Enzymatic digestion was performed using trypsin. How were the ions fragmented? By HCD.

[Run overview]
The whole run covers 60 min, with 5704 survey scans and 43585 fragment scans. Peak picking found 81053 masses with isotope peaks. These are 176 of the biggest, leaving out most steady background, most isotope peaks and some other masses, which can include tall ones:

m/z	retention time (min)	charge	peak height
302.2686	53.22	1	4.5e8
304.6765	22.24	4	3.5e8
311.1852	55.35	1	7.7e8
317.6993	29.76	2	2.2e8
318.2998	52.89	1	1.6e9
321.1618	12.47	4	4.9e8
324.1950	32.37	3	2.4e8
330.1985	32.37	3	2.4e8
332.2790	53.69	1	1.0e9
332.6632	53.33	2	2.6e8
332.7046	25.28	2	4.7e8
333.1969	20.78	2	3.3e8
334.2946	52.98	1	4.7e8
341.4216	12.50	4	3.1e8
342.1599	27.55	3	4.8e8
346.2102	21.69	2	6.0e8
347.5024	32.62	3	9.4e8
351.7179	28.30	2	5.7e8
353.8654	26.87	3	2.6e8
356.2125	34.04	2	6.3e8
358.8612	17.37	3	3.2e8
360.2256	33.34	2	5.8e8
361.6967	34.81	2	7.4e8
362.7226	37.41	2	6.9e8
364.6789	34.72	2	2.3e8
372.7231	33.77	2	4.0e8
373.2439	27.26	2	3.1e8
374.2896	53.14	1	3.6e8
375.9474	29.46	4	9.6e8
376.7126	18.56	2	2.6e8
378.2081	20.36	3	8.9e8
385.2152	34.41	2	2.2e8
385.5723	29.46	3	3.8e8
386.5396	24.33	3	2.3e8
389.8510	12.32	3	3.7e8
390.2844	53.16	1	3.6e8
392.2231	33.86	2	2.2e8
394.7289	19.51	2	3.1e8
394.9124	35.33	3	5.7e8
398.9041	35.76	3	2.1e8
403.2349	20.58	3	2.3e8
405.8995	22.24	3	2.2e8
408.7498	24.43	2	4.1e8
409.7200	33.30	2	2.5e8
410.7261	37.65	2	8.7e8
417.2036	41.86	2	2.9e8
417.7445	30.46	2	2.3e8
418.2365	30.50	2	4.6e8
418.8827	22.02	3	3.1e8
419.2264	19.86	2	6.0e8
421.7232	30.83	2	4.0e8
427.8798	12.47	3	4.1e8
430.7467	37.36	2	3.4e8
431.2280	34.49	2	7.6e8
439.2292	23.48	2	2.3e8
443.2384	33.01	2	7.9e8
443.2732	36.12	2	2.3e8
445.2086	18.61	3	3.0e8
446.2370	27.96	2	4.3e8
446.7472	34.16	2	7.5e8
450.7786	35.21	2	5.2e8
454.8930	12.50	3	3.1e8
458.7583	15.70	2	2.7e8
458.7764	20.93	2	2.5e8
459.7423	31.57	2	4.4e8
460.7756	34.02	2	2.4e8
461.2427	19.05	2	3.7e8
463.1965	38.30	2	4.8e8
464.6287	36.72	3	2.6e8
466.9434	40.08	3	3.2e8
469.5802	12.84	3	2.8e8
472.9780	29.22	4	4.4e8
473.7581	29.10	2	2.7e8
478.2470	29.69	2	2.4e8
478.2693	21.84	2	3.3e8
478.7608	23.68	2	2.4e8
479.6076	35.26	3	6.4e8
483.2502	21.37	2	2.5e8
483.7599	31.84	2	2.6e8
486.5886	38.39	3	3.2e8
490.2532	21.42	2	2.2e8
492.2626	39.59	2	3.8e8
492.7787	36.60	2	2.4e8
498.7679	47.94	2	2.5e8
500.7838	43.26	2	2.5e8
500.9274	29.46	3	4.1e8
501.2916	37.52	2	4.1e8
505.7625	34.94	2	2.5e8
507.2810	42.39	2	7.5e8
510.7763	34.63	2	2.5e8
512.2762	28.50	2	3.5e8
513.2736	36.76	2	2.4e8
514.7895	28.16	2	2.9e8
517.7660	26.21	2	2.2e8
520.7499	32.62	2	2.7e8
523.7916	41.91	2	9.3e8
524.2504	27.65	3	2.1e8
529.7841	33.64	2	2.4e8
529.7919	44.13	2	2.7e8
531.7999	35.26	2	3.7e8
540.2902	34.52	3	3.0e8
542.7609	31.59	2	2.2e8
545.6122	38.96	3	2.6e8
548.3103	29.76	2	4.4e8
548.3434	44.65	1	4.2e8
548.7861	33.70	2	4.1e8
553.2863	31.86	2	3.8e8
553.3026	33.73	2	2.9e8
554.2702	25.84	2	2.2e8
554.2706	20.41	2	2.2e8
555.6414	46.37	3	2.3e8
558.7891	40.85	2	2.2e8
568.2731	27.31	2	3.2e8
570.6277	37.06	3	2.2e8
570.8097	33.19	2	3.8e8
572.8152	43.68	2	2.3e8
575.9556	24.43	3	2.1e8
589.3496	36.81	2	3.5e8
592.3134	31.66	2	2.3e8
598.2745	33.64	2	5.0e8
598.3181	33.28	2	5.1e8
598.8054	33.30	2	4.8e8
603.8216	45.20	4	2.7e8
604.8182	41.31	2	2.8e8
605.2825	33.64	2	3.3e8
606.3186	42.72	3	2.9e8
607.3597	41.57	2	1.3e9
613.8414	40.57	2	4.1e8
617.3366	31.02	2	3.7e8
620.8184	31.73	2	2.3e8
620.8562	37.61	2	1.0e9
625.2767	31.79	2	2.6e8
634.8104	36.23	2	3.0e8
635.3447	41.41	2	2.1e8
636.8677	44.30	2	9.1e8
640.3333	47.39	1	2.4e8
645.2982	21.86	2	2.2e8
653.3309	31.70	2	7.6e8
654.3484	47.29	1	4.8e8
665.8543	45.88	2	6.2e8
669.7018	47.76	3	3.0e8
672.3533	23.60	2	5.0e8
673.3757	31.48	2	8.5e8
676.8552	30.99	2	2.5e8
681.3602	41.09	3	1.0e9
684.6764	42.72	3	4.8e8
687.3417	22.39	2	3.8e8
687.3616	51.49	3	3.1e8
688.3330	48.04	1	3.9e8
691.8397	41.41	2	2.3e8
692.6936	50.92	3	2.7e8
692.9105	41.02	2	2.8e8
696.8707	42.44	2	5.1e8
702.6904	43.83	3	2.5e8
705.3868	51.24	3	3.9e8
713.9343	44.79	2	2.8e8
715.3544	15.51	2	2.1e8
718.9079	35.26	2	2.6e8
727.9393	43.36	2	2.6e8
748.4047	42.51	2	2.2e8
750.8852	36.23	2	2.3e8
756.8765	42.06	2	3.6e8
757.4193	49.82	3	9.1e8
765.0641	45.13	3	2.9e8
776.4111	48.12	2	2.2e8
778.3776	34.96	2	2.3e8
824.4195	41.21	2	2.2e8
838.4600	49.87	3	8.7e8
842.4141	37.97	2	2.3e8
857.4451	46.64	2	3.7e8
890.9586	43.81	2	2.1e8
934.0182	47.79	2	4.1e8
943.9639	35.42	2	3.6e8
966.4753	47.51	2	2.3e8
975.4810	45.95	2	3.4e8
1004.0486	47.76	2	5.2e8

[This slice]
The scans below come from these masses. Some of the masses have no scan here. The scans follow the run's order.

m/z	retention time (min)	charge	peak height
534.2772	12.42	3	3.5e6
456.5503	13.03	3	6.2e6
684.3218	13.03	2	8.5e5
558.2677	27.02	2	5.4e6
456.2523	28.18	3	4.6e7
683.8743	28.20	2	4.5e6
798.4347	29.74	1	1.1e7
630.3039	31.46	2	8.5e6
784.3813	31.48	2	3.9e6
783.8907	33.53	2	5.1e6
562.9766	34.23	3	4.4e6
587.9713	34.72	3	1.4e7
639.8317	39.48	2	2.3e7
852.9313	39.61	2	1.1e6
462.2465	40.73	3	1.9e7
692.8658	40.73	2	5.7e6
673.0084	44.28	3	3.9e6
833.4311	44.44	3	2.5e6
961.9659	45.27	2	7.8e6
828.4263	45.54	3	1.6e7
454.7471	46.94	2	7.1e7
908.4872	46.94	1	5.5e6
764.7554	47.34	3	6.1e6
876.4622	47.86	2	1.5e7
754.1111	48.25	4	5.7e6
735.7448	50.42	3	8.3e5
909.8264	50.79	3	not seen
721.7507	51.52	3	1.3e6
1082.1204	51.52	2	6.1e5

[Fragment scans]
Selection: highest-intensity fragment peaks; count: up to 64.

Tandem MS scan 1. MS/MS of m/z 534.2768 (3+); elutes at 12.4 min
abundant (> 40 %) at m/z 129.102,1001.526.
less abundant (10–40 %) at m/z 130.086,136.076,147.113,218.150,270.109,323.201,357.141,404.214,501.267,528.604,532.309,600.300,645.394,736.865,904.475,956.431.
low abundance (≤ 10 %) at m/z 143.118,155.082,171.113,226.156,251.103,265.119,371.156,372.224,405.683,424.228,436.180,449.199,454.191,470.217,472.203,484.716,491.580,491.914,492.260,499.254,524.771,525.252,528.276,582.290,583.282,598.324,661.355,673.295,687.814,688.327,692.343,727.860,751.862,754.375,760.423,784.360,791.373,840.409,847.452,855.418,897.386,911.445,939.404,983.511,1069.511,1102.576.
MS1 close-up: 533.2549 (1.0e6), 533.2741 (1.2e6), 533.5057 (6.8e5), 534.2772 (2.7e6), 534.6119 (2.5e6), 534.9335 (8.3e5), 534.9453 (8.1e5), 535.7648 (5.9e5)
Fragment assignments:
- 129.102: y1-H2O
- 130.086: y1-NH3
- 147.113: y1
- 155.082: int. PG
- 218.150: y2
- 226.156: b2
- 270.109: int. PGD
- 323.201: y6(2+)
- 357.141: int. PGSD
- 371.156: int. PGDT
- 404.214: y4
- 424.228: y8(2+)
- 472.203: int. PGDTT
- 491.580: y15(3+)
- 491.914: y15(3+) isotope
- 492.260: y10-H2O(2+)
- 499.254: b5
- 501.267: y10(2+)
- 528.276: parent-H2O(3+)
- 528.604: parent-NH3(3+)
- 532.309: y5
- 582.290: b6-H2O
- 598.324: int. PGSDLK
- 600.300: b6
- 645.394: y6
- 692.343: b14(2+)
- 727.860: b15(2+)
- 736.865: y15(2+)
- 754.375: b8
- 760.423: y7
- 847.452: y8
- 904.475: y9
- 939.404: b10-NH3
- 956.431: b10
- 983.511: y10-H2O
- 1001.526: y10
- 1069.511: b11
- 1102.576: y11
Interpretation: KPGDTTPGSDLKGEAK
Reliability: secure, 99%
Other contenders: none close

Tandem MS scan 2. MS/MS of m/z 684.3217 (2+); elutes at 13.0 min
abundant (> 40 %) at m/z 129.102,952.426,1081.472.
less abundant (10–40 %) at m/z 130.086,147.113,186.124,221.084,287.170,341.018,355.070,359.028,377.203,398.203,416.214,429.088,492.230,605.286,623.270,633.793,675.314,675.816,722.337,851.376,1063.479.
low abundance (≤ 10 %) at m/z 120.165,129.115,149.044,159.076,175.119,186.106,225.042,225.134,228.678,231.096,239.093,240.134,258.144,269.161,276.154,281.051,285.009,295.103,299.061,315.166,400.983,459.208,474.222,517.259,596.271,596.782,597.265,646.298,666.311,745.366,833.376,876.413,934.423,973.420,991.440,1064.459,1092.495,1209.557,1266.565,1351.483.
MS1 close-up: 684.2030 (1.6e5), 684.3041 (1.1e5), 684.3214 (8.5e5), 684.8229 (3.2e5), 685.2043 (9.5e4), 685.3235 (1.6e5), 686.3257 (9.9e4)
Fragment assignments:
- 129.102: y1-H2O
- 130.086: y1-NH3
- 147.113: y1
- 159.076: b2
- 186.124: int. GK
- 231.096: int. ET
- 258.144: y2-H2O
- 269.161: b3-H2O
- 276.154: y2
- 287.170: b3
- 315.166: int. GKE
- 377.203: y3
- 398.203: b4-H2O
- 416.214: b4
- 459.208: int. ETEV
- 474.222: y4-H2O
- 492.230: y4
- 517.259: b5
- 605.286: y10(2+)
- 623.270: y5
- 633.793: y11(2+)
- 646.298: b6
- 675.314: parent-H2O(2+)
- 675.816: parent-H2O(2+) isotope
- 722.337: y6
- 745.366: b7
- 833.376: y7-H2O
- 851.376: y7
- 876.413: b8
- 934.423: y8-H2O
- 952.426: y8
- 973.420: b9-H2O
- 991.440: b9
- 1081.472: y9
- 1092.495: b10
- 1209.557: y10
Interpretation: TGKETEVMDTEK
Reliability: secure, 99%
Other contenders: none close

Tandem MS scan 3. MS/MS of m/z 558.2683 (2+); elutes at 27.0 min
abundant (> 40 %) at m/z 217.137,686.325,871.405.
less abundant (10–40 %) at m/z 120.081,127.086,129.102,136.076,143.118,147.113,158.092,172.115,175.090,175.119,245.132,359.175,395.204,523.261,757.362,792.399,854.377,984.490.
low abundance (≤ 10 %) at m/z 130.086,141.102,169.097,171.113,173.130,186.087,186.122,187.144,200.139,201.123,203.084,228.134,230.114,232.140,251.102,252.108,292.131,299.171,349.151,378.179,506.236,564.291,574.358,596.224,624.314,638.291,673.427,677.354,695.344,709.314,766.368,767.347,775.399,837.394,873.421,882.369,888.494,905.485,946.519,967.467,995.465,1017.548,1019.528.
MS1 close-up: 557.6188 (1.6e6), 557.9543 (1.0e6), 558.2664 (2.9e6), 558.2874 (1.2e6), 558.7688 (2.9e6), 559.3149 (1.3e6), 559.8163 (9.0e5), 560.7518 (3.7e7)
Fragment assignments:
- 136.076: imm. Y
- 158.092: y1-NH3
- 175.119: y1
- 186.087: int. NA
- 200.139: int. LN-CO
- 217.137: a2
- 228.134: int. LN
- 232.140: y2
- 245.132: b2
- 292.131: int. YQ
- 299.171: int. LNA
- 349.151: int. NAY
- 359.175: b3
- 378.179: y3-NH3
- 395.204: y3
- 506.236: y4-NH3
- 523.261: y4
- 686.325: y5
- 757.362: y6
- 854.377: y7-NH3
- 871.405: y7
- 967.467: y8-NH3
- 984.490: y8
Interpretation: MLNAYQYGR
Reliability: secure, 99%
Other contenders: none close

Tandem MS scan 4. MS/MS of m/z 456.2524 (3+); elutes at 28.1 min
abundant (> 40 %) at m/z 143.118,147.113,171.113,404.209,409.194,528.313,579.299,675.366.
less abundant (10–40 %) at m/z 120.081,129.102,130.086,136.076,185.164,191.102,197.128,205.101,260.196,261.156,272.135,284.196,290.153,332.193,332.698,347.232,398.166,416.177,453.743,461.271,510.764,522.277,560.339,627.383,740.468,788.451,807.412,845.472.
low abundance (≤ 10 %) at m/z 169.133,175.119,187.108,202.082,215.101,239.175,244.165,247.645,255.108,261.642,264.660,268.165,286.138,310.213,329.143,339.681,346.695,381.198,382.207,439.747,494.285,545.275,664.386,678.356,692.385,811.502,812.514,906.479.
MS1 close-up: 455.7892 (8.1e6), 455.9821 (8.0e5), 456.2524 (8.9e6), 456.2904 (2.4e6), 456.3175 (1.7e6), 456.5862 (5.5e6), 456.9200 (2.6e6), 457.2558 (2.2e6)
Fragment assignments:
- 129.102: y1-H2O
- 130.086: y1-NH3
- 143.118: int. IG-CO
- 147.113: y1
- 171.113: int. IG
- 187.108: int. DV-CO
- 202.082: int. NS
- 205.101: b3(2+)
- 215.101: int. DV
- 255.108: b2-NH3
- 260.196: y2
- 261.642: b4(2+)
- 272.135: b2
- 284.196: int. IGI
- 286.138: int. GID
- 290.153: b5(2+)
- 329.143: int. DVN
- 346.695: b6(2+)
- 347.232: y3
- 381.198: a3
- 404.209: b7(2+)
- 409.194: b3
- 416.177: int. DVNS
- 453.743: b8(2+)
- 461.271: y4
- 494.285: a4
- 510.764: b9(2+)
- 522.277: b4
- 545.275: b10-H2O(2+)
- 560.339: y5
- 579.299: b5
- 664.386: a6
- 675.366: y6
- 692.385: b6
- 788.451: y7
- 807.412: b7
- 845.472: y8
- 906.479: b8
Interpretation: DRHIGIDVNSIK
Reliability: secure, 99%
Other contenders: none close

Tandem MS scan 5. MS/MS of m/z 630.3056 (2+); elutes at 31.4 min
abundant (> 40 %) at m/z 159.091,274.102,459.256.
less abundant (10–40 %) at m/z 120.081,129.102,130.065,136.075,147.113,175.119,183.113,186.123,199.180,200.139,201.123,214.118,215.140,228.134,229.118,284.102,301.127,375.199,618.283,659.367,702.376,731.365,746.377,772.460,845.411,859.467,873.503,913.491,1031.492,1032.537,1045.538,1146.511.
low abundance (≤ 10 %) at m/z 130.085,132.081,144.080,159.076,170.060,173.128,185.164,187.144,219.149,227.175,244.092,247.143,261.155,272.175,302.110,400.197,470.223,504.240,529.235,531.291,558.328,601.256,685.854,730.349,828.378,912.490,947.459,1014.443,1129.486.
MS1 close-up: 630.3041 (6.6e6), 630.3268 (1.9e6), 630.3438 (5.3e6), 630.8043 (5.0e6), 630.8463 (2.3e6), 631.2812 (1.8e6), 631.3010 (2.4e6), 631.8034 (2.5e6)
Fragment assignments:
- 129.102: y1-H2O
- 130.085: y1-NH3
- 147.113: y1
- 159.091: imm. W
- 201.123: a2
- 229.118: b2
- 261.155: y2
- 301.127: y5-NH3(2+)
- 375.199: y3
- 504.240: y4
- 529.235: b4
- 601.256: y5-NH3
- 618.283: y5
- 731.365: y6
- 828.378: y7-NH3
- 845.411: y7
- 1031.492: y8
- 1129.486: y9-NH3
- 1146.511: y9
Interpretation: IDWNINENNK
Reliability: secure, 99%
Other contenders: none close

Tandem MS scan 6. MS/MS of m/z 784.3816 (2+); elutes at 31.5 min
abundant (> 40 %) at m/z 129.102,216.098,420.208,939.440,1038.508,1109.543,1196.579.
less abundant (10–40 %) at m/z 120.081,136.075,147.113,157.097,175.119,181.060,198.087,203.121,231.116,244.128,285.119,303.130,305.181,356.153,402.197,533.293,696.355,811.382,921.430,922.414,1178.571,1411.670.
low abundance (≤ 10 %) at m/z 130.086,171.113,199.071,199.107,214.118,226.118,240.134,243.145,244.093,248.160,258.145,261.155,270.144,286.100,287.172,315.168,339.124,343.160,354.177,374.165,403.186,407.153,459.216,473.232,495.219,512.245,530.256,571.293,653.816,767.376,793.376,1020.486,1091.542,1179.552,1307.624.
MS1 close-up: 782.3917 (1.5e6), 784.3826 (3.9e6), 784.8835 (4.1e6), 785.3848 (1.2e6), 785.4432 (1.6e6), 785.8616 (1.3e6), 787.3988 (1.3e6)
Fragment assignments:
- 129.102: a2
- 130.086: y1-NH3
- 136.075: imm. Y
- 147.113: y1
- 157.097: b2
- 171.113: int. AV
- 198.087: int. SQ-H2O
- 216.098: int. SQ
- 226.118: b3-H2O
- 240.134: int. SAV-H2O
- 244.093: int. QD
- 244.128: b3
- 248.160: y2
- 258.145: int. SAV
- 285.119: int. SQS-H2O
- 287.172: y3-H2O
- 303.130: int. SQS
- 305.181: y3
- 315.168: int. VSQ
- 343.160: int. VQD
- 354.177: b4-H2O
- 374.165: int. SQSA
- 402.197: y4-H2O
- 403.186: y4-NH3
- 407.153: int. QDY
- 420.208: y4
- 459.216: b5
- 512.245: b6-H2O
- 530.256: b6
- 533.293: y5
- 653.816: y12-H2O(2+)
- 696.355: y6
- 793.376: y7-H2O
- 811.382: y7
- 921.430: y8-H2O
- 922.414: y8-NH3
- 939.440: y8
- 1038.508: y9
- 1091.542: y10-H2O
- 1109.543: y10
- 1178.571: y11-H2O
- 1179.552: y11-NH3
- 1196.579: y11
- 1411.670: y13
Interpretation: GVSQSAVQDYLN(deam)GTK
Reliability: secure, 99%
Other contenders: none close

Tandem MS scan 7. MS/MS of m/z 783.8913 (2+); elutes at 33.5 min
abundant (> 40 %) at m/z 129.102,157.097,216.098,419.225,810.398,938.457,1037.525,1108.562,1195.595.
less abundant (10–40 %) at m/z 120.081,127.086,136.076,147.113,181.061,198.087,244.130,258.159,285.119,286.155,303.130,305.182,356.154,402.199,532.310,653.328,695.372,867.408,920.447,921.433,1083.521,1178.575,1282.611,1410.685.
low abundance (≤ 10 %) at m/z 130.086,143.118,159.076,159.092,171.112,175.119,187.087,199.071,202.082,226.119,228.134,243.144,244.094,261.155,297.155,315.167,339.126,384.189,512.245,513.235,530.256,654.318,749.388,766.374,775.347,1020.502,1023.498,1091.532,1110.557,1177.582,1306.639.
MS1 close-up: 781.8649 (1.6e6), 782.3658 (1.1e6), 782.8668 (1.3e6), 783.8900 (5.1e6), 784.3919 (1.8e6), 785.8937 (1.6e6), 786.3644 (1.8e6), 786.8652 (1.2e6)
Relative to scan 6, the neutral mass is about 0.98 Da lighter. Recurring here: that scan's b2, b3, b6, y1 and y3. Moved by the same mass: scan 6's y4 to 419.225, y5 to 532.310, y6 to 695.372, y7 to 810.398, y8 to 938.457.
Fragment assignments:
- 129.102: a2
- 130.086: y1-NH3
- 136.076: imm. Y
- 143.118: int. AV-CO
- 147.113: y1
- 157.097: b2
- 159.076: int. SA
- 171.112: int. AV
- 198.087: int. SQ-H2O
- 216.098: int. SQ
- 226.119: b3-H2O
- 228.134: int. VQ
- 244.094: int. QD
- 244.130: b3
- 285.119: int. SQS-H2O
- 297.155: int. VSQ-H2O
- 303.130: int. SQS
- 305.182: y3
- 315.167: int. VSQ
- 402.199: y4-NH3
- 419.225: y4
- 512.245: b6-H2O
- 513.235: b6-NH3
- 530.256: b6
- 532.310: y5
- 653.328: y12-H2O(2+)
- 695.372: y6
- 810.398: y7
- 920.447: y8-H2O
- 921.433: y8-NH3
- 938.457: y8
- 1020.502: y9-NH3
- 1037.525: y9
- 1091.532: y10-NH3
- 1108.562: y10
- 1177.582: y11-H2O
- 1178.575: y11-NH3
- 1195.595: y11
- 1410.685: y13
Interpretation: GVSQSAVQDYLNGTK
Reliability: secure, 99%
Other contenders: none close

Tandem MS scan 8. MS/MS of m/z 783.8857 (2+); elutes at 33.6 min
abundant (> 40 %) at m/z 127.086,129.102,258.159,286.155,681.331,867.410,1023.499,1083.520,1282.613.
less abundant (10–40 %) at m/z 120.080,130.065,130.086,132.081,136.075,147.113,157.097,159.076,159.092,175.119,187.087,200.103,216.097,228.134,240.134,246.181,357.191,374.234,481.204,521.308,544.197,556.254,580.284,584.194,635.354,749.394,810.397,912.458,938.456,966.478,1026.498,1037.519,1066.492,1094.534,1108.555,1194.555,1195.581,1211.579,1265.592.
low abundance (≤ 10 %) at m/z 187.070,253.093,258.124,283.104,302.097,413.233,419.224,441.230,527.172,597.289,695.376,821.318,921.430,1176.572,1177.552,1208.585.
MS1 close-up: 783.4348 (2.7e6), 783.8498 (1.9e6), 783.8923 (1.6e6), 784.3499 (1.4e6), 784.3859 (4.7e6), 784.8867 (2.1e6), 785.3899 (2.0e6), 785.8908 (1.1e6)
The same precursor as scan 7 and at about the same time. Recurring here: that scan's y1, y4, y6, y7, y8, y9, y10 and y11.
Fragment assignments:
- 129.102: a2
- 130.086: y1-NH3
- 136.075: imm. Y
- 147.113: y1
- 157.097: b2
- 419.224: y4
- 695.376: y6
- 810.397: y7
- 921.430: y8-NH3
- 938.456: y8
- 1037.519: y9
- 1108.555: y10
- 1195.581: y11
Interpretation: GVSQSAVQDYLNGTK
Reliability: probable, 90%
Other contenders: none close

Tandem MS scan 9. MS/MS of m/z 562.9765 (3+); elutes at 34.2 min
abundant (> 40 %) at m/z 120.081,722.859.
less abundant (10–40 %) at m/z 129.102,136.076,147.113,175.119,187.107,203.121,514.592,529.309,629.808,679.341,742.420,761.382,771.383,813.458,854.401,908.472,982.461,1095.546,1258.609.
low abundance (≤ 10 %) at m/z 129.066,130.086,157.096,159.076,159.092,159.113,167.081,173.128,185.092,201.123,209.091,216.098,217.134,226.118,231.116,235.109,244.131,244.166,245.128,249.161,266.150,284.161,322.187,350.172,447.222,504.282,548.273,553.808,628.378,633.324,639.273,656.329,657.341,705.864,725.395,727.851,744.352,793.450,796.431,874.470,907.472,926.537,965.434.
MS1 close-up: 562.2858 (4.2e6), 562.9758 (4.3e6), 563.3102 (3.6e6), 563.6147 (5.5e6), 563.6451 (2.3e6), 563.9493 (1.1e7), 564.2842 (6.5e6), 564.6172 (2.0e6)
Fragment assignments:
- 120.081: imm. F
- 129.102: y1-H2O
- 130.086: y1-NH3
- 147.113: y1
- 226.118: b2-H2O
- 244.131: b2
- 244.166: y2
- 504.282: b4
- 529.309: y4
- 628.378: y5
- 633.324: b5
- 657.341: y11-NH3(2+)
- 725.395: y6-NH3
- 742.420: y6
- 744.352: b6-NH3
- 761.382: b6
- 796.431: y7-NH3
- 813.458: y7
- 874.470: b7
- 926.537: y8
Interpretation: DKLFEQIANVERPK
Reliability: secure, 99%
Other contenders: none close

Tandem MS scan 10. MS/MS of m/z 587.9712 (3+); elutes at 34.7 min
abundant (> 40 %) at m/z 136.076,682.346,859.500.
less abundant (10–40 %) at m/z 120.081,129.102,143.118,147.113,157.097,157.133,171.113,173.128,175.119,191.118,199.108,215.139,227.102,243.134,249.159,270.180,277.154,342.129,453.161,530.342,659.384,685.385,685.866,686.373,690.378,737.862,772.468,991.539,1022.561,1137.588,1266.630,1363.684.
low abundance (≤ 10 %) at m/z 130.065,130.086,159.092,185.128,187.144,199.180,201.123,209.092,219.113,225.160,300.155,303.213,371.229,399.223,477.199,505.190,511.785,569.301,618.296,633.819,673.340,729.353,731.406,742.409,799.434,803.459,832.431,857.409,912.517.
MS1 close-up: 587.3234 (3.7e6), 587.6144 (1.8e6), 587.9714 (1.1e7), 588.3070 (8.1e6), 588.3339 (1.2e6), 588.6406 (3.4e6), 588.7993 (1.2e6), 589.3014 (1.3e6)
Fragment assignments:
- 129.102: a2
- 130.086: y1-NH3
- 136.076: imm. Y
- 143.118: int. GL-CO
- 147.113: y1
- 157.097: b2
- 171.113: int. GL
- 173.128: int. SI-CO
- 199.108: int. EP-CO
- 201.123: int. SI
- 209.092: int. EP-H2O
- 215.139: int. LE-CO
- 227.102: int. EP
- 243.134: int. LE
- 270.180: b3
- 300.155: int. GLE
- 303.213: y2
- 342.129: int. PED
- 371.229: a4
- 399.223: b4
- 505.190: int. PEDY
- 511.785: y8(2+)
- 530.342: y4
- 569.301: y9(2+)
- 633.819: y10(2+)
- 659.384: y5
- 673.340: y11-H2O(2+)
- 682.346: y11(2+)
- 737.862: y12-H2O(2+)
- 772.468: y6
- 859.500: y7
- 1022.561: y8
- 1137.588: y9
- 1266.630: y10
- 1363.684: y11
Interpretation: VGLEPEDYSIENIRK
Reliability: secure, 99%
Other contenders: none close

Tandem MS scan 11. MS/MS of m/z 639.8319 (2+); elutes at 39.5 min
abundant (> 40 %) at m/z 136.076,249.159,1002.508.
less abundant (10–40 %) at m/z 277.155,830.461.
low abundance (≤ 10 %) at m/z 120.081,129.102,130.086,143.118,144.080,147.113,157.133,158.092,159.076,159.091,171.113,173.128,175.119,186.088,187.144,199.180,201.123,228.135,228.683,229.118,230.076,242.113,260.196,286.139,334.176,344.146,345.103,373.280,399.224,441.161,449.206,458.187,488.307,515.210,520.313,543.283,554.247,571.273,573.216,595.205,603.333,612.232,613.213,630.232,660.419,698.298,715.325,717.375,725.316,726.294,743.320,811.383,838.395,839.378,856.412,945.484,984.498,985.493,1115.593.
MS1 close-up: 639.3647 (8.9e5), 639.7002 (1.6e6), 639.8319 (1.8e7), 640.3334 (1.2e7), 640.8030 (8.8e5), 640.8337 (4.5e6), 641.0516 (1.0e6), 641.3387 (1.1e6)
Fragment assignments:
- 129.102: y1-H2O
- 130.086: y1-NH3
- 136.076: imm. Y
- 143.118: int. LG-CO
- 147.113: y1
- 171.113: int. LG
- 201.123: int. DL-CO
- 228.135: int. LN
- 229.118: int. DL
- 230.076: int. ND
- 249.159: a2
- 260.196: y2
- 277.155: b2
- 286.139: int. LGD
- 334.176: b3
- 344.146: int. DDL
- 345.103: int. NDD
- 373.280: y3
- 399.224: int. LGDL
- 449.206: b4
- 458.187: int. DLND
- 488.307: y4
- 603.333: y5
- 717.375: y6
- 830.461: y7
- 945.484: y8
- 984.498: y9-H2O
- 985.493: y9-H2O isotope
- 1002.508: y9
- 1115.593: y10
Interpretation: YLGDLNDDLLK
Reliability: secure, 99%
Other contenders: none close

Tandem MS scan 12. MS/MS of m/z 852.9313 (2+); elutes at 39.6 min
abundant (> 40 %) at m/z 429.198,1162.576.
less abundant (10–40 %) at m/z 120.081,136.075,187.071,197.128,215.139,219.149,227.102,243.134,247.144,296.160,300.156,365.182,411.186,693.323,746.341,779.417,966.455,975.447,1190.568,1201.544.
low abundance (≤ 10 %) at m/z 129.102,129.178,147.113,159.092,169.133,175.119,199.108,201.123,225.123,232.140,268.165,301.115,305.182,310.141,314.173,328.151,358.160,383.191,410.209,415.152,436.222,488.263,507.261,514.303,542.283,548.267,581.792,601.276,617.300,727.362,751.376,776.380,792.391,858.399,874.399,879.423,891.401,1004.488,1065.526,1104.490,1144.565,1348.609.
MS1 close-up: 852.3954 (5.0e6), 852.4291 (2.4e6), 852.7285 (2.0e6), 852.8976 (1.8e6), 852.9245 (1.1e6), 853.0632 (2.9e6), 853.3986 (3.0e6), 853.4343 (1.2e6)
Fragment assignments:
- 129.102: y1-H2O
- 147.113: y1
- 169.133: int. PV-CO
- 187.071: int. AD
- 197.128: int. PV
- 215.139: a2
- 225.123: b2-H2O
- 243.134: b2
- 296.160: b3-H2O
- 300.156: int. LAD
- 305.182: y3
- 314.173: b3
- 411.186: b4-H2O
- 429.198: b4
- 436.222: y4
- 507.261: y5
- 542.283: b5
- 581.792: y12(2+)
- 693.323: y7
- 792.391: y8
- 879.423: y9
- 966.455: y10
- 1065.526: y11
- 1144.565: y12-H2O
- 1162.576: y12
Interpretation: ELADIPVSSVGEAMTGK via the M+1 peak
Reliability: secure, 99%
Other contenders: none close

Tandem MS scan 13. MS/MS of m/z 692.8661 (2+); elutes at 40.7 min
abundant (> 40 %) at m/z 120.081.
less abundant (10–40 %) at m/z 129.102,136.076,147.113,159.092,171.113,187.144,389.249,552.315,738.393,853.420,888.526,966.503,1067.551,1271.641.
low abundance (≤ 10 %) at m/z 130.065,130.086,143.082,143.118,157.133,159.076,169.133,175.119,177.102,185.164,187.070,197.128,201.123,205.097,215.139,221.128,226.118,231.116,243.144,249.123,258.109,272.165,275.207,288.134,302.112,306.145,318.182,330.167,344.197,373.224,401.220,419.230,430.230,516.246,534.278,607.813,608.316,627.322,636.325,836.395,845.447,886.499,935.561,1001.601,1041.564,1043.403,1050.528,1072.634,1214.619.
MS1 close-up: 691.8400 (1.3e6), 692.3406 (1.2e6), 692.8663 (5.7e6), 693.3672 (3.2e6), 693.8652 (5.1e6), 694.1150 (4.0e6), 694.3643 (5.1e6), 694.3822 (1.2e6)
Fragment assignments:
- 120.081: imm. F
- 129.102: y1-H2O
- 130.086: y1-NH3
- 136.076: imm. Y
- 143.118: a2
- 147.113: y1
- 159.092: imm. W
- 171.113: b2
- 177.102: int. GF-CO
- 187.144: int. TL-CO
- 197.128: int. TL-H2O
- 205.097: int. GF
- 215.139: int. TL
- 221.128: int. FT-CO
- 243.144: int. NK
- 249.123: int. FT
- 275.207: y2
- 288.134: int. GFT-H2O
- 302.112: int. DW
- 306.145: int. GFT
- 318.182: b3
- 330.167: int. TLD
- 389.249: y3
- 401.220: b4-H2O
- 419.230: b4
- 516.246: int. TLDW
- 534.278: y8(2+)
- 552.315: y4
- 607.813: y9(2+)
- 608.316: y9(2+) isotope
- 627.322: y10-H2O(2+)
- 636.325: y10(2+)
- 738.393: y5
- 836.395: y6-NH3
- 853.420: y6
- 966.503: y7
- 1050.528: y8-NH3
- 1067.551: y8
- 1214.619: y9
- 1271.641: y10
Interpretation: LGFTLDWYNKK
Reliability: secure, 99%
Other contenders: none close

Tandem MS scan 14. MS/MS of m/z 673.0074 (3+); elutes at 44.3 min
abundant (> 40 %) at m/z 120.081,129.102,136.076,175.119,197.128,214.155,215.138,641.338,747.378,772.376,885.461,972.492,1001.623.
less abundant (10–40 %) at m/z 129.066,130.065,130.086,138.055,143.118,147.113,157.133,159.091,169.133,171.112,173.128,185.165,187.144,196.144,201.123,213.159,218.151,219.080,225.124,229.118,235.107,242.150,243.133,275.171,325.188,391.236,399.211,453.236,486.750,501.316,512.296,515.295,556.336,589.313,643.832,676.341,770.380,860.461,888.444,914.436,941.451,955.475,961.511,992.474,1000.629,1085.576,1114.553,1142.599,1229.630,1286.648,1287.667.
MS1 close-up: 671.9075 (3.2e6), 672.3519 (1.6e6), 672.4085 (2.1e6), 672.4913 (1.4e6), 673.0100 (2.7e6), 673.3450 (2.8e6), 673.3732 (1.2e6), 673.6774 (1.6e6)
Fragment assignments:
- 120.081: imm. F
- 143.118: int. GL-CO
- 171.112: int. GL
- 173.128: int. LS-CO
- 175.119: y1
- 201.123: int. LS
- 214.155: a2
- 215.138: int. EI-CO
- 225.124: b2-NH3
- 229.118: int. LD
- 242.150: b2
- 243.133: int. EI
- 399.211: y3
- 453.236: b4-NH3
- 486.750: y8(2+)
- 512.296: y4
- 641.338: y5
- 643.832: y12(2+)
- 770.380: b7-H2O
- 772.376: y6
- 885.461: y7
- 888.444: y16(2+)
- 914.436: b9-H2O
- 955.475: y8-NH3
- 972.492: y8
- 1085.576: y9
- 1114.553: b11-H2O
- 1142.599: y10
- 1229.630: y11
- 1286.648: y12
Interpretation: QILDFNGSGLSLMEISHR
Reliability: secure, 99%
Other contenders: none close

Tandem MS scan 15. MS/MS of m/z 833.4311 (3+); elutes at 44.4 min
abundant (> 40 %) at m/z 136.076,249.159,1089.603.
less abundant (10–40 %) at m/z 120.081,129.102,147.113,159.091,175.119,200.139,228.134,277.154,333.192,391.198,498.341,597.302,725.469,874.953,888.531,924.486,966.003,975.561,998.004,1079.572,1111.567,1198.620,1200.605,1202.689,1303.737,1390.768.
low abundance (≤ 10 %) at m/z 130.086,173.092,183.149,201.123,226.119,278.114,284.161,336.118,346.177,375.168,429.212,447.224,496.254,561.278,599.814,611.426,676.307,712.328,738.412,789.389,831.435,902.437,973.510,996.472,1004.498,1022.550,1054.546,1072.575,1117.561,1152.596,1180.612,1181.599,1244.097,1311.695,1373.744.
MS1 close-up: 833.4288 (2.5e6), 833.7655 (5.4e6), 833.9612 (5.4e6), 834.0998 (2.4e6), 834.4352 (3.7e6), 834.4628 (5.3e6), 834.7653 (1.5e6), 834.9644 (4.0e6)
Fragment assignments:
- 129.102: y1-H2O
- 130.086: y1-NH3
- 136.076: imm. Y
- 147.113: y1
- 159.091: imm. W
- 200.139: int. NL-CO
- 228.134: int. NL
- 249.159: a2
- 277.154: b2
- 278.114: int. YN
- 333.192: y2
- 375.168: int. NLM(ox)
- 391.198: b3
- 447.224: int. LM(ox)VS
- 496.254: y3
- 597.302: y4
- 712.328: y5
- 831.435: y14(2+)
- 874.953: y15(2+)
- 924.486: y16(2+)
- 966.003: y17-CH4SO(2+)
- 996.472: y8
- 998.004: y17(2+)
- 1022.550: y18-CH4SO(2+)
- 1054.546: y18(2+)
- 1079.572: y19-CH4SO(2+)
- 1111.567: y19(2+)
Interpretation: IYNLM(ox)VSADRPLINGIDTYWK
Reliability: secure, 99%
Other contenders: none close

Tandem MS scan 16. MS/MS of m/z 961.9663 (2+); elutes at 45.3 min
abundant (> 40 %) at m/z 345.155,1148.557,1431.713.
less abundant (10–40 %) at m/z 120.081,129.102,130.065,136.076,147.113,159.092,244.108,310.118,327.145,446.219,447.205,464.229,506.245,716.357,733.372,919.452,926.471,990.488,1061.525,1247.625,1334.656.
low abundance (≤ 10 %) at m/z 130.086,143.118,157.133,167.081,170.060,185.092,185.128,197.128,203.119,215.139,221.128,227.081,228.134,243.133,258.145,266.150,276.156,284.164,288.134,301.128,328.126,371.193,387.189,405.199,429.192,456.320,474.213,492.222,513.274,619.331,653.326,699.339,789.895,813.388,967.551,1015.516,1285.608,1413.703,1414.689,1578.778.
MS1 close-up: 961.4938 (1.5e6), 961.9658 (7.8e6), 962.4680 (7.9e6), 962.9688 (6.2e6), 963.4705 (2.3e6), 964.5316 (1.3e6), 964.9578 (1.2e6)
Fragment assignments:
- 120.081: imm. F
- 129.102: y1-H2O
- 130.086: y1-NH3
- 147.113: y1
- 159.092: imm. W
- 167.081: int. PS-H2O
- 185.092: int. PS
- 197.128: int. IT-H2O
- 215.139: int. IT
- 228.134: int. NI
- 244.108: b2
- 258.145: y2-H2O
- 276.156: y2
- 301.128: int. WN
- 327.145: b3-H2O
- 345.155: b3
- 371.193: int. PSVS
- 387.189: y3-H2O
- 405.199: y3
- 464.229: a4
- 474.213: b4-H2O
- 492.222: b4
- 506.245: y4
- 619.331: y5
- 716.357: y13(2+)
- 733.372: y6
- 789.895: y14(2+)
- 919.452: y7
- 990.488: y8
- 1061.525: y9
- 1148.557: y10
- 1247.625: y11
- 1334.656: y12
- 1413.703: y13-H2O
- 1414.689: y13-NH3
- 1431.713: y13
- 1578.778: y14
Interpretation: WGTFPSVSAAWNITEEK
Reliability: secure, 99%
Other contenders: none close

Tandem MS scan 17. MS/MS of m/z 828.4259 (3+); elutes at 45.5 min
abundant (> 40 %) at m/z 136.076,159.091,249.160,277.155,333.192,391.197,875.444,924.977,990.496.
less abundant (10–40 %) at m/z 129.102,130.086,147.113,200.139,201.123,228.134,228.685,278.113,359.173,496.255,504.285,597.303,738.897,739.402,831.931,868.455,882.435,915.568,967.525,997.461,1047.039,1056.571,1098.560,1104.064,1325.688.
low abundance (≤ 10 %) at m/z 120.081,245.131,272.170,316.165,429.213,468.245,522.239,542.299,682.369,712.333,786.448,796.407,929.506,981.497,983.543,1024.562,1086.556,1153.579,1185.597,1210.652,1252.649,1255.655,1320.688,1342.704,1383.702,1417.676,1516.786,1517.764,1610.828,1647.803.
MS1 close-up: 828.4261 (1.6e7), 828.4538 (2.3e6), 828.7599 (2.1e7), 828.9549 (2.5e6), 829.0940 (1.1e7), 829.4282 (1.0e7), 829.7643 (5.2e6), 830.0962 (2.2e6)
Against scan 15, the neutral mass is about 15.02 Da lighter. Shared peaks include scan 15's b2, b3, y1, y2, y3, y4 and y5. Moved by the same mass, divided by the ion's charge: that scan's y17(2+) to 990.496, y18(2+) to 1047.039, y19(2+) to 1104.064.
Fragment assignments:
- 129.102: y1-H2O
- 130.086: y1-NH3
- 136.076: imm. Y
- 147.113: y1
- 159.091: imm. W
- 200.139: int. NL-CO
- 228.134: int. NL
- 245.131: int. LM
- 249.160: a2
- 277.155: b2
- 278.113: int. YN
- 316.165: y2-NH3
- 333.192: y2
- 359.173: int. NLM
- 391.197: b3
- 496.255: y3
- 504.285: b4
- 522.239: int. YNLM
- 597.303: y4
- 712.333: y5
- 738.897: y12(2+)
- 739.402: y12(2+) isotope
- 796.407: y13(2+)
- 831.931: y14(2+)
- 875.444: y15(2+)
- 882.435: y7
- 924.977: y16(2+)
- 981.497: y17-H2O(2+)
- 990.496: y17(2+)
- 997.461: y8
- 1047.039: y18(2+)
- 1104.064: y19(2+)
- 1185.597: y20(2+)
- 1320.688: y11
Interpretation: IYNLMVSADRPLIN(deam)GIDTYWK
Reliability: secure, 99%
Other contenders: none close

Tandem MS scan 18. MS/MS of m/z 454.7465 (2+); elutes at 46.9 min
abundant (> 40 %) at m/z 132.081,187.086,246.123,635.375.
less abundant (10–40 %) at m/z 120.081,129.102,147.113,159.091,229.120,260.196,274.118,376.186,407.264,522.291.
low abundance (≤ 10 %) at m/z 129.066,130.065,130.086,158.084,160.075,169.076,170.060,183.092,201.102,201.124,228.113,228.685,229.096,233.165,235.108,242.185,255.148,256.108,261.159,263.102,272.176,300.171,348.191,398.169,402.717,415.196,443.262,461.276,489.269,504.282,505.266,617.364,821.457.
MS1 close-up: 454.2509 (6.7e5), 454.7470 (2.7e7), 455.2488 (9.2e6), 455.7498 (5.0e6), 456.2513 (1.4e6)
Fragment assignments:
- 120.081: imm. F
- 129.102: y1-H2O
- 130.086: y1-NH3
- 147.113: y1
- 159.091: imm. W
- 201.124: int. LD-CO
- 229.120: int. LD
- 233.165: int. FL-CO
- 235.108: int. DF-CO
- 242.185: y2-H2O
- 246.123: a2
- 256.108: b2-H2O
- 260.196: y2
- 261.159: int. FL
- 263.102: int. DF
- 272.176: int. WL-CO
- 274.118: b2
- 300.171: int. WL
- 376.186: int. LDF
- 402.717: y6-NH3(2+)
- 407.264: y3
- 415.196: int. WLD
- 489.269: int. LDFL
- 504.282: y4-H2O
- 505.266: y4-NH3
- 522.291: y4
- 617.364: y5-H2O
- 635.375: y5
- 821.457: y6
Interpretation: SWLDFLK
Reliability: secure, 99%
Other contenders: none close

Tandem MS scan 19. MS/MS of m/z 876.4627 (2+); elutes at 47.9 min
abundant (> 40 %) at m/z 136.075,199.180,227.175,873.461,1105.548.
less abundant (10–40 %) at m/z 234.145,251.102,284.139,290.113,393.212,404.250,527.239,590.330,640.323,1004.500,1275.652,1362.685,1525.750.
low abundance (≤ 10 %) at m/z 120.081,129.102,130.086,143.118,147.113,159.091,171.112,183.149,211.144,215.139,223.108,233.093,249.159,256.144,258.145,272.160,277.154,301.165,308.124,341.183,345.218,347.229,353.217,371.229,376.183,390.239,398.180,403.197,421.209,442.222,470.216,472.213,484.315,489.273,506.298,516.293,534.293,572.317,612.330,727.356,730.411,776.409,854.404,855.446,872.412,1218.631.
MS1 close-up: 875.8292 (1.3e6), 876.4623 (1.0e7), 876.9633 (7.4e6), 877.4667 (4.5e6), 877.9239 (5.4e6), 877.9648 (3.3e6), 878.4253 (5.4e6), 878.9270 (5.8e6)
Fragment assignments:
- 129.102: y1-H2O
- 130.086: y1-NH3
- 136.075: imm. Y
- 143.118: int. GI-CO
- 147.113: y1
- 159.091: imm. W
- 171.112: int. GI
- 199.180: a2
- 215.139: int. IT
- 223.108: int. YS-CO
- 227.175: b2
- 233.093: int. TM
- 234.145: y2
- 249.159: int. LY-CO
- 251.102: int. YS
- 256.144: int. PW-CO
- 258.145: int. SGI
- 272.160: int. GIT
- 277.154: int. LY
- 284.139: int. PW
- 290.113: int. YSG-H2O
- 308.124: int. YSG
- 347.229: y3
- 390.239: b3
- 403.197: int. GITM
- 404.250: y4
- 421.209: int. LYSG
- 470.216: int. PWW
- 506.298: a5
- 527.239: int. PWWG
- 534.293: b5
- 572.317: y5-H2O
- 590.330: y5
- 640.323: int. PWWGI
- 727.356: int. PWWGIS
- 730.411: b7-H2O
- 776.409: y6
- 855.446: y7-H2O
- 873.461: y7
- 1004.500: y8
- 1105.548: y9
- 1218.631: y10
- 1275.652: y11
- 1362.685: y12
- 1525.750: y13
Interpretation: LLYSGITMPWWGISK
Reliability: secure, 99%
Other contenders: none close

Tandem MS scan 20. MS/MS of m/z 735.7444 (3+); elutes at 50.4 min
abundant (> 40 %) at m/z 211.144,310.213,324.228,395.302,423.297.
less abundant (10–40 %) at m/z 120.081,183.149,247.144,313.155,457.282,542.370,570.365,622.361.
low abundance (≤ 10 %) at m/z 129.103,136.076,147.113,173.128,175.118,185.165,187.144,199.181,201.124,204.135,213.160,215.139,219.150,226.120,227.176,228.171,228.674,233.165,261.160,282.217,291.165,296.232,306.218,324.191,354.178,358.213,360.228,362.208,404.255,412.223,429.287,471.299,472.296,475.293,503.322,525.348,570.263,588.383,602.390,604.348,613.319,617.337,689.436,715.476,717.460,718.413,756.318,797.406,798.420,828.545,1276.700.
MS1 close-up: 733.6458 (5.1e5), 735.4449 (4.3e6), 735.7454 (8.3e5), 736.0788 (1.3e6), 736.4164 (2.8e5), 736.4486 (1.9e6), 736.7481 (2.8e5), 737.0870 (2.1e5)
Fragment assignments:
- 120.081: imm. F
- 129.103: y1-H2O
- 147.113: y1
- 187.144: a2
- 204.135: y2
- 215.139: b2
- 291.165: y3
- 362.208: b3
- 404.255: y4
- 457.282: b4-H2O
- 475.293: b4
- 503.322: y5
- 602.390: y6
- 715.476: y7
- 828.545: y8
- 1276.700: y12
Interpretation: TIFLPQQTDADFILVVLSGK
Reliability: probable, 90%
Other contenders: none close

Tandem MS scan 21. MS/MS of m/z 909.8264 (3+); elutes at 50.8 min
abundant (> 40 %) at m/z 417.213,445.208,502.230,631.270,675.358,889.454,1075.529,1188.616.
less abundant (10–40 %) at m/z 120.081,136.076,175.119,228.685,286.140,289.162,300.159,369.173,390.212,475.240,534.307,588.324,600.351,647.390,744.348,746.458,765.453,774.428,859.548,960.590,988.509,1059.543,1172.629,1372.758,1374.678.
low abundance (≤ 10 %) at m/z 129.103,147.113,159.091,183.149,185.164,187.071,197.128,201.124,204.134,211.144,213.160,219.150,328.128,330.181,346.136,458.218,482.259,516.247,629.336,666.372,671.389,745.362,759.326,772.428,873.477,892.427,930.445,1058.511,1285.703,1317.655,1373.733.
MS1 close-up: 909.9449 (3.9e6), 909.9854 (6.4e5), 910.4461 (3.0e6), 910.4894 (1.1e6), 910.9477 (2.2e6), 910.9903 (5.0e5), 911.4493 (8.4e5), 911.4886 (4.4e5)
Fragment assignments:
- 136.076: imm. Y
- 175.119: y1
- 185.164: a2
- 213.160: b2
- 534.307: y4
- 647.390: y5
- 746.458: y6
- 765.453: b8
- 859.548: y7
- 960.590: y8
Interpretation: VLGADPLVASGIGEEDMLTLVLPYVR
Reliability: probable, 90%
Other contenders: none close

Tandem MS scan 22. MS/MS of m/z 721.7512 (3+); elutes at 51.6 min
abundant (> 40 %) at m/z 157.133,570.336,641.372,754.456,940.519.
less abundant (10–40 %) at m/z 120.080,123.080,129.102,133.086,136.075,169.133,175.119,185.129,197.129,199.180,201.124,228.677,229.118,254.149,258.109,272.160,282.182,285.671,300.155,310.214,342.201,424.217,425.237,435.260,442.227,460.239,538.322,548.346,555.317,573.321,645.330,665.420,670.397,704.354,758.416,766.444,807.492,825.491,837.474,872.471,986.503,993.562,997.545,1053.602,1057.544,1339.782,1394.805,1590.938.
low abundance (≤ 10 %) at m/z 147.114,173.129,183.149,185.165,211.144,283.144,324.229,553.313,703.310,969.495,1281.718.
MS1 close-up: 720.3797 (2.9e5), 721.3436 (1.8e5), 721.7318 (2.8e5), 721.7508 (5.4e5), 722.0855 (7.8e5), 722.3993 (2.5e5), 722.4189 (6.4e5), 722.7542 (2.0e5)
Fragment assignments:
- 157.133: a2
- 169.133: int. PV-CO
- 173.129: int. IS-CO
- 175.119: y1
- 183.149: int. LP-CO
- 185.129: b2
- 197.129: int. PV
- 201.124: int. IS
- 211.144: int. LP
- 229.118: int. LD
- 254.149: b3-H2O
- 272.160: b3
- 282.182: int. IAP
- 285.671: y5(2+)
- 300.155: int. IDA
- 310.214: int. LPV
- 342.201: int. LDL
- 425.237: int. PVLD
- 442.227: b5-H2O
- 460.239: b5
- 538.322: int. PVLDL
- 553.313: y5-NH3
- 555.317: b6-H2O
- 570.336: y5
- 573.321: b6
- 641.372: y6
- 754.456: y7
- 825.491: y8
- 940.519: y9
- 997.545: b10
- 1053.602: y10
- 1281.718: y12
- 1394.805: y13
- 1590.938: y15
Interpretation: AISTSLPVLDLIDAIAPNAIR
Reliability: secure, 99%
Other contenders: none close

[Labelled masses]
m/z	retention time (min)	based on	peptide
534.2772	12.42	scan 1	KPGDTTPGSDLKGEAK
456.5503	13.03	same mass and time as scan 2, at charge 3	TGKETEVMDTEK
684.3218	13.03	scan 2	TGKETEVMDTEK
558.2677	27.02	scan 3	MLNAYQYGR
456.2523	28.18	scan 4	DRHIGIDVNSIK
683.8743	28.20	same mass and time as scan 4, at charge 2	DRHIGIDVNSIK
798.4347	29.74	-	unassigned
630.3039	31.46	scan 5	IDWNINENNK
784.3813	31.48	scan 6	GVSQSAVQDYLN(deam)GTK
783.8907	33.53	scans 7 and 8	GVSQSAVQDYLNGTK
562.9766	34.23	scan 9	DKLFEQIANVERPK
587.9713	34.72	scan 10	VGLEPEDYSIENIRK
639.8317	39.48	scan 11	YLGDLNDDLLK
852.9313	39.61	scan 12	ELADIPVSSVGEAMTGK via the M+1 peak
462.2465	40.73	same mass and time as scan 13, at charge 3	LGFTLDWYNKK
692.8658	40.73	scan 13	LGFTLDWYNKK
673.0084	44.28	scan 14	QILDFNGSGLSLMEISHR
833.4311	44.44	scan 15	IYNLM(ox)VSADRPLINGIDTYWK
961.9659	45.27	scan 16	WGTFPSVSAAWNITEEK
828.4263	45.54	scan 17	IYNLMVSADRPLIN(deam)GIDTYWK
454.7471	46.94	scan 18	SWLDFLK
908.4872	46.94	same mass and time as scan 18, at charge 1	SWLDFLK
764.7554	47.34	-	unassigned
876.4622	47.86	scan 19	LLYSGITMPWWGISK
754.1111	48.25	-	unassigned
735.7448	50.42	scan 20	TIFLPQQTDADFILVVLSGK
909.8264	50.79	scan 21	VLGADPLVASGIGEEDMLTLVLPYVR
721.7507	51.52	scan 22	AISTSLPVLDLIDAIAPNAIR
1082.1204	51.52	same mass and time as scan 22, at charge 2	AISTSLPVLDLIDAIAPNAIR